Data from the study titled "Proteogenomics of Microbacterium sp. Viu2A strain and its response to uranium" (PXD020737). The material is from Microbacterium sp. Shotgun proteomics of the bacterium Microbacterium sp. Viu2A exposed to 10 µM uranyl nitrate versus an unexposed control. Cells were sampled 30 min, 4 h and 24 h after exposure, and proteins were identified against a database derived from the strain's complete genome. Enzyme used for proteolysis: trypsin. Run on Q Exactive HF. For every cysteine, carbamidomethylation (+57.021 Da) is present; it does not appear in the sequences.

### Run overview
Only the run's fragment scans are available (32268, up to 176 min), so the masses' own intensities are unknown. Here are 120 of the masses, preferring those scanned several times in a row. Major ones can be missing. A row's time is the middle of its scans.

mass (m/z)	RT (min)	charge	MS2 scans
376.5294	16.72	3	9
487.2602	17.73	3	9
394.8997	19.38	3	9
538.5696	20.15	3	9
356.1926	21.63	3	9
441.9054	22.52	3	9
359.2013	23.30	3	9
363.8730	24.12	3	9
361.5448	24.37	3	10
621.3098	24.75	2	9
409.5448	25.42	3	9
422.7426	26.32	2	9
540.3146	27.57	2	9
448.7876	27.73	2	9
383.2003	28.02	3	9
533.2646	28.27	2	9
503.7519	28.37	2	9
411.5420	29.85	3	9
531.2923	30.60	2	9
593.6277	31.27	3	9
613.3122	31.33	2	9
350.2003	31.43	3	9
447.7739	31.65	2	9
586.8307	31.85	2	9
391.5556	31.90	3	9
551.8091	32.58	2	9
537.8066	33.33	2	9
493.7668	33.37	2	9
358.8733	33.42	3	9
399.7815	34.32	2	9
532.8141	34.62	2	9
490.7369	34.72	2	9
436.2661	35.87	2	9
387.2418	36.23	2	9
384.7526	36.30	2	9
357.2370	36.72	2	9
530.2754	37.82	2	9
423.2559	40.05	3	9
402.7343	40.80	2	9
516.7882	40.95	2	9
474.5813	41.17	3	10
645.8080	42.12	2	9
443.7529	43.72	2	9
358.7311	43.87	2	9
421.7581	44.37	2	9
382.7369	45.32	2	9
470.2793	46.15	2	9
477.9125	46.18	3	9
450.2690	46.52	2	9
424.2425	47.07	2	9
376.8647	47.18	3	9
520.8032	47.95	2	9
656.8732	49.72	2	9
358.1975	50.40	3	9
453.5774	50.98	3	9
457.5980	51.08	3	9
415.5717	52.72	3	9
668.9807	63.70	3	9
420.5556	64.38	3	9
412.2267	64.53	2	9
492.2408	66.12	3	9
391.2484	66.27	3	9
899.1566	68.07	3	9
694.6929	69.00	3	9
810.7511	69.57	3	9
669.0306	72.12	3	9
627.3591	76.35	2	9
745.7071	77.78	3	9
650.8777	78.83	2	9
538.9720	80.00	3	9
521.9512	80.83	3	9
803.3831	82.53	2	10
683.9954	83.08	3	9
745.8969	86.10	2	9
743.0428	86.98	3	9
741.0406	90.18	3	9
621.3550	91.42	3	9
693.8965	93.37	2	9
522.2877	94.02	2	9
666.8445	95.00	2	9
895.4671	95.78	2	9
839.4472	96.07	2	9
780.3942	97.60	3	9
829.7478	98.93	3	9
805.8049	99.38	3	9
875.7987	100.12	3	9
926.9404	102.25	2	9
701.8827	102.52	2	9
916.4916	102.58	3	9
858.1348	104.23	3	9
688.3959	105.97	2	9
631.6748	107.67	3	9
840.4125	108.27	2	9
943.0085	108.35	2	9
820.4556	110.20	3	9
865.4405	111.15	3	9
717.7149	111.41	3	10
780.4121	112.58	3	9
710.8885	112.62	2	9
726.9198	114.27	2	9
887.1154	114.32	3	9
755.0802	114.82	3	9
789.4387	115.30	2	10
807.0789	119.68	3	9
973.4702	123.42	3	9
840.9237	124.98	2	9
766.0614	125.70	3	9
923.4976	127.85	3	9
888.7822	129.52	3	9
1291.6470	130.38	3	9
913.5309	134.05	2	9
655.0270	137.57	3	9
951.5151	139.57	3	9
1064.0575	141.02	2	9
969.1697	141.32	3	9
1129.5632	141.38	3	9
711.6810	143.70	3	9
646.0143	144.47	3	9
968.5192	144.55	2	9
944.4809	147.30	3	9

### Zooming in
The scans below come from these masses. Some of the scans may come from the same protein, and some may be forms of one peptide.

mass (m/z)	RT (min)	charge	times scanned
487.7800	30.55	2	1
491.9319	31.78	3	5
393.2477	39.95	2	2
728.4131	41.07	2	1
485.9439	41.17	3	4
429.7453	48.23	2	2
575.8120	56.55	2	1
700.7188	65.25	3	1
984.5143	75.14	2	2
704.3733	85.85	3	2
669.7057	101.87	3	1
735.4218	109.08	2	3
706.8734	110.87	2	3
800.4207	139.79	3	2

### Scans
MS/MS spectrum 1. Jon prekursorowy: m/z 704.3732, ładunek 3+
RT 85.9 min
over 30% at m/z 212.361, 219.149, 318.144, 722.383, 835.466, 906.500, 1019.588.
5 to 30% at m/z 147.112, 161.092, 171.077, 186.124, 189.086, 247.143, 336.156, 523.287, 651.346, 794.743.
Peptide call: STFVLDEDGKIALAQYNVK, almost certain
From: thioredoxin-dependent peroxiredoxin (bcp, A0AAJ5SGC8, Microbacterium maritypicum)
Marked peaks: 147.112 y1, 161.092 a2, 171.077 b2-H2O, 186.124 internal-GK, 189.086 b2, 219.149 internal-FV-CO, 247.143 internal-FV, 318.144 b3-H2O, 336.156 b3, 523.287 y4, 651.346 y5, 722.383 y6, 835.466 y7, 906.500 y8, 1019.588 y9

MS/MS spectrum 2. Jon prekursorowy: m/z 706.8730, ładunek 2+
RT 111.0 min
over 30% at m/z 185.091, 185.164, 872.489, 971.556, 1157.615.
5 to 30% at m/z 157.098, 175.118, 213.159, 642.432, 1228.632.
Peptide call: SPADAVDDLGALLR, highly likely
From: Arginase family protein (PWF71_10330, A0AAJ5SH97, Microbacterium maritypicum)
Marked peaks: 157.098 a2, 175.118 y1, 185.091 b2, 642.432 y6, 872.489 y8, 971.556 y9, 1157.615 y11, 1228.632 y12

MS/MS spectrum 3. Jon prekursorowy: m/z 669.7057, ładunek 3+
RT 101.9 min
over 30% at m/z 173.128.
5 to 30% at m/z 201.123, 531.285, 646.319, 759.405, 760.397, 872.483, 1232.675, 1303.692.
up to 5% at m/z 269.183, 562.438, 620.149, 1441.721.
Peptide call: TVLGPVHANFVLLDEINR, highly likely
From: Hypothetical MoxR-like ATPase (MLI01_00740, A0A4Y4B2X2, Microbacterium maritypicum)
Marked peaks: 173.128 a2, 201.123 b2, 531.285 y4, 646.319 y5, 759.405 y6, 872.483 y7, 1232.675 y10, 1303.692 y11

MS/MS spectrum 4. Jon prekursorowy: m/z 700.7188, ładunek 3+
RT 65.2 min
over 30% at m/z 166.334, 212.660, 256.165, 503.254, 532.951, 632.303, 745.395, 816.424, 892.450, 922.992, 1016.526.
Peptide call: AAILTAEGTKQSAILEAEGAR, highly likely
From: Paraslipin (F6W70_08185, A0A4Y4B724, Microbacterium maritypicum)
Marked peaks: 256.165 b3, 503.254 y5, 632.303 y6, 745.395 y7, 922.992 y18++, 1016.526 y10

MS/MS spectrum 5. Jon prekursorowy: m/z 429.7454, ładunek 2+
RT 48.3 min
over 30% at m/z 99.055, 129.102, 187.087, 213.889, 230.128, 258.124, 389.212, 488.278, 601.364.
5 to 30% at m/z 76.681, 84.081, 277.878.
Peptide call: AWLVGGQK, highly likely
From: Na+/H+ antiporter subunit A (F6W70_16550, A0AAD3ZXS2, Microbacterium maritypicum)
Marked peaks: 84.081 imm K-NH3, 129.102 y1-H2O, 230.128 a2, 258.124 b2, 389.212 y4, 488.278 y5, 601.364 y6

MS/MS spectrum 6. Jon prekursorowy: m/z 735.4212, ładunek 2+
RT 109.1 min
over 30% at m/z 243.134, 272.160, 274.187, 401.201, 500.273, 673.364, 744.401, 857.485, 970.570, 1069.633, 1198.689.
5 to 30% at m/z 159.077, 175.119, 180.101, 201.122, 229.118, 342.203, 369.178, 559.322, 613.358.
Peptide call: SAIEVLLANGIDVR, almost certain
From: Phosphoglucomutase (Alpha-D-glucose-1,6-bisphosphate-dependent) (pgm, A0ACD4B4C6, Microbacterium maritypicum)
Marked peaks: 159.077 b2, 175.119 y1, 201.122 internal-EV-CO, 229.118 internal-EV, 243.134 internal-IE, 272.160 b3, 274.187 y2, 342.203 internal-IEV, 401.201 b4, 500.273 b5, 559.322 y5, 613.358 b6, 673.364 y6, 744.401 y7, 857.485 y8, 970.570 y9, 1069.633 y10, 1198.689 y11

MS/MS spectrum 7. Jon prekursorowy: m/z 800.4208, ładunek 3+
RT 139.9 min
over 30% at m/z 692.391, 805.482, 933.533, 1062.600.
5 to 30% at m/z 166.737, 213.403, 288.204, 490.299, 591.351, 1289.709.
Peptide call: AATYEIANYLGAVEQLTTTTLR, highly likely
From: Paraslipin (F6W70_08185, A0A4Y4B724, Microbacterium maritypicum)
Marked peaks: 288.204 y2, 490.299 y4, 591.351 y5, 692.391 y6, 805.482 y7, 933.533 y8, 1062.600 y9, 1289.709 y12

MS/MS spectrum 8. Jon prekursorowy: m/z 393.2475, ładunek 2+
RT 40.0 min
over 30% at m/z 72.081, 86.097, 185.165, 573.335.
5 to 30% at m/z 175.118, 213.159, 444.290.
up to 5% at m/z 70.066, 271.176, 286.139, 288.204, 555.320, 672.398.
Peptide call: LVEGVIR, almost certain
From: thioredoxin-dependent peroxiredoxin (bcp, A0AAJ5SGC8, Microbacterium maritypicum)
Marked peaks: 72.081 imm V, 86.097 imm L/I, 175.118 y1, 185.165 a2, 213.159 b2, 271.176 y2-NH3, 286.139 internal-VEG, 288.204 y2, 444.290 y4, 555.320 y5-H2O, 573.335 y5, 672.398 y6

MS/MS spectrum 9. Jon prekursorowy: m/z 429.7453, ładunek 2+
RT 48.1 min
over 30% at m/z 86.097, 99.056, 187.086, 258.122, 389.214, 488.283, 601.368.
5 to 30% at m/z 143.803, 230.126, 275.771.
The same precursor as scan 5 and at about the same time. Shared peaks include that scan's b2, y4, y5 and y6.
Peptide call: AWLVGGQK, highly likely
From: Na+/H+ antiporter subunit A (F6W70_16550, A0AAD3ZXS2, Microbacterium maritypicum)
Marked peaks: 86.097 imm L/I, 230.126 a2, 258.122 b2, 389.214 y4, 488.283 y5, 601.368 y6

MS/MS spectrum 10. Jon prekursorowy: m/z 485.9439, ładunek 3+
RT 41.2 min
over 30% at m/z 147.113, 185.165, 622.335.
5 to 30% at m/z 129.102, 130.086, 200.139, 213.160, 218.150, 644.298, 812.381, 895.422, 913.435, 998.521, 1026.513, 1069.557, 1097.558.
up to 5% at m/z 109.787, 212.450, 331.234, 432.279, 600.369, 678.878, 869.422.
Peptide call: VIGVSRDEPATLAK, almost certain
From: thioredoxin-dependent peroxiredoxin (bcp, A0AAJ5SGC8, Microbacterium maritypicum)
Marked peaks: 129.102 y1-H2O, 130.086 y1-NH3, 147.113 y1, 185.165 a2, 200.139 y2-H2O, 213.160 b2, 218.150 y2, 331.234 y3, 432.279 y4, 600.369 y6, 622.335 y12++, 678.878 y13++, 1069.557 y10-H2O

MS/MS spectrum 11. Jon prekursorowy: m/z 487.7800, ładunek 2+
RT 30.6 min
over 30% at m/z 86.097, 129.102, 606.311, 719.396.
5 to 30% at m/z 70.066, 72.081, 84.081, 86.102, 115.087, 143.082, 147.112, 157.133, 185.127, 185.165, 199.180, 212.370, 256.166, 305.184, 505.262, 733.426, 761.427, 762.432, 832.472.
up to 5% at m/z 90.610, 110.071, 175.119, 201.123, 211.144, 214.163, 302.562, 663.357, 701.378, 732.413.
Peptide call: AAILTAEGTK, almost certain
From: Paraslipin (F6W70_08185, A0A4Y4B724, Microbacterium maritypicum)
Marked peaks: 84.081 imm K-NH3, 86.097 imm L/I, 115.087 a2, 129.102 y1-H2O, 143.082 b2, 147.112 y1, 157.133 internal-AI-CO, 185.127 internal-AI, 256.166 b3, 305.184 y3, 505.262 y5, 606.311 y6, 701.378 y7-H2O, 719.396 y7, 832.472 y8

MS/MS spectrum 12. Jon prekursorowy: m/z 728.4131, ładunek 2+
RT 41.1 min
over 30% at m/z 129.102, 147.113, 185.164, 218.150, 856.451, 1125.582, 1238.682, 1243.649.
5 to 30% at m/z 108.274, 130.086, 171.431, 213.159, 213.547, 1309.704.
The same neutral mass as scan 10, at another charge and at about the same time. The peaks in common include that scan's b2, y1 and y2.
Peptide call: VIGVSRDEPATLAK, highly likely
From: thioredoxin-dependent peroxiredoxin (bcp, A0AAJ5SGC8, Microbacterium maritypicum)
Marked peaks: 129.102 y1-H2O, 130.086 y1-NH3, 147.113 y1, 185.164 a2, 213.159 b2, 218.150 y2, 856.451 b8, 1125.582 b11, 1238.682 b12, 1243.649 y12, 1309.704 b13

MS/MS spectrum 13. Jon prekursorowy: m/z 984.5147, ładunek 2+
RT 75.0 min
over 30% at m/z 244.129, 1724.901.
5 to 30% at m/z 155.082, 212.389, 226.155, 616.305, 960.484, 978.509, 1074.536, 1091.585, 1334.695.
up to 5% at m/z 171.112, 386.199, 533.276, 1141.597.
Peptide call: GIGSAFTPKPGQGPTNTLPGA, highly likely
From: Paraslipin (F6W70_08185, A0A4Y4B724, Microbacterium maritypicum)
Marked peaks: 155.082 internal-PG, 171.112 b2, 226.155 internal-PK, 244.129 y3, 386.199 b5, 533.276 b6, 616.305 b7-H2O, 1141.597 b12, 1334.695 y14, 1724.901 b18

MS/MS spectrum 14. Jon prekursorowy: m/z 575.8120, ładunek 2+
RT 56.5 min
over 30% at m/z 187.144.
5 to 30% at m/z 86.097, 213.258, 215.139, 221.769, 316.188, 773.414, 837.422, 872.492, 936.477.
Peptide call: TLVSSM(+15.99)IIDR, about even
From: Phosphoglucomutase (Alpha-D-glucose-1,6-bisphosphate-dependent) (pgm, A0ACD4B4C6, Microbacterium maritypicum), if the peptide is right
Marked peaks: 86.097 imm L/I, 187.144 a2, 215.139 b2, 773.414 y7-CH4SO, 837.422 y7, 936.477 y8

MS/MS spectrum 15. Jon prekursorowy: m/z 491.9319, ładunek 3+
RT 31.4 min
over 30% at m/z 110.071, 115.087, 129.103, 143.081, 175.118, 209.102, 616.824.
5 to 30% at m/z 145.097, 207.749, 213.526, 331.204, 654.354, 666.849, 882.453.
Peptide call: AAVSATRYPPEGVR, highly likely
From: 2,4-dihydroxyhept-2-ene-1,7-dioic acid aldolase (hpcH, A0A4Y4B6K2, Microbacterium maritypicum)
Marked peaks: 115.087 a2, 143.081 b2, 175.118 y1, 331.204 y3, 616.824 y11++, 654.354 y6

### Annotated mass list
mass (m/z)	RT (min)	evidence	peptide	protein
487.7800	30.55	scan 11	AAILTAEGTK	Paraslipin (A0A4Y4B724)
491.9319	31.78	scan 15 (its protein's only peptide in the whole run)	AAVSATRYPPEGVR	hpcH (rests on one peptide)
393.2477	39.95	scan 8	LVEGVIR	bcp
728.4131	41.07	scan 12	VIGVSRDEPATLAK	bcp
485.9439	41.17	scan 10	VIGVSRDEPATLAK	bcp
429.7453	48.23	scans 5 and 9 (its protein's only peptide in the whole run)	AWLVGGQK	Na+/H+ antiporter subunit A (A0AAD3ZXS2) (rests on one peptide)
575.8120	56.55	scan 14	TLVSSM(+15.99)IIDR (uncertain)	pgm, if the peptide is right
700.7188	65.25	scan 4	AAILTAEGTKQSAILEAEGAR	Paraslipin (A0A4Y4B724)
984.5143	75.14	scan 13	GIGSAFTPKPGQGPTNTLPGA	Paraslipin (A0A4Y4B724)
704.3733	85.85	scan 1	STFVLDEDGKIALAQYNVK	bcp
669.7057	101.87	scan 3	TVLGPVHANFVLLDEINR	Hypothetical MoxR-like ATPase (A0A4Y4B2X2)
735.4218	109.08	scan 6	SAIEVLLANGIDVR	pgm
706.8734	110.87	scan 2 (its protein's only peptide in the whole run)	SPADAVDDLGALLR	Arginase family protein (A0AAJ5SH97) (rests on one peptide)
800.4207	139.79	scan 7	AATYEIANYLGAVEQLTTTTLR	Paraslipin (A0A4Y4B724)

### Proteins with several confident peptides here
- Scans 1, 8, 10 and 12: 3 peptides of thioredoxin-dependent peroxiredoxin (bcp, A0AAJ5SGC8, Microbacterium maritypicum). These scans cover residues 68-81 and 116-141 of its 157 residues.
- Scans 4, 7, 11 and 13: 4 peptides of Paraslipin (F6W70_08185, A0A4Y4B724, Microbacterium maritypicum). These scans cover residues 107-128, 195-215 and 289-309 of its 309 residues.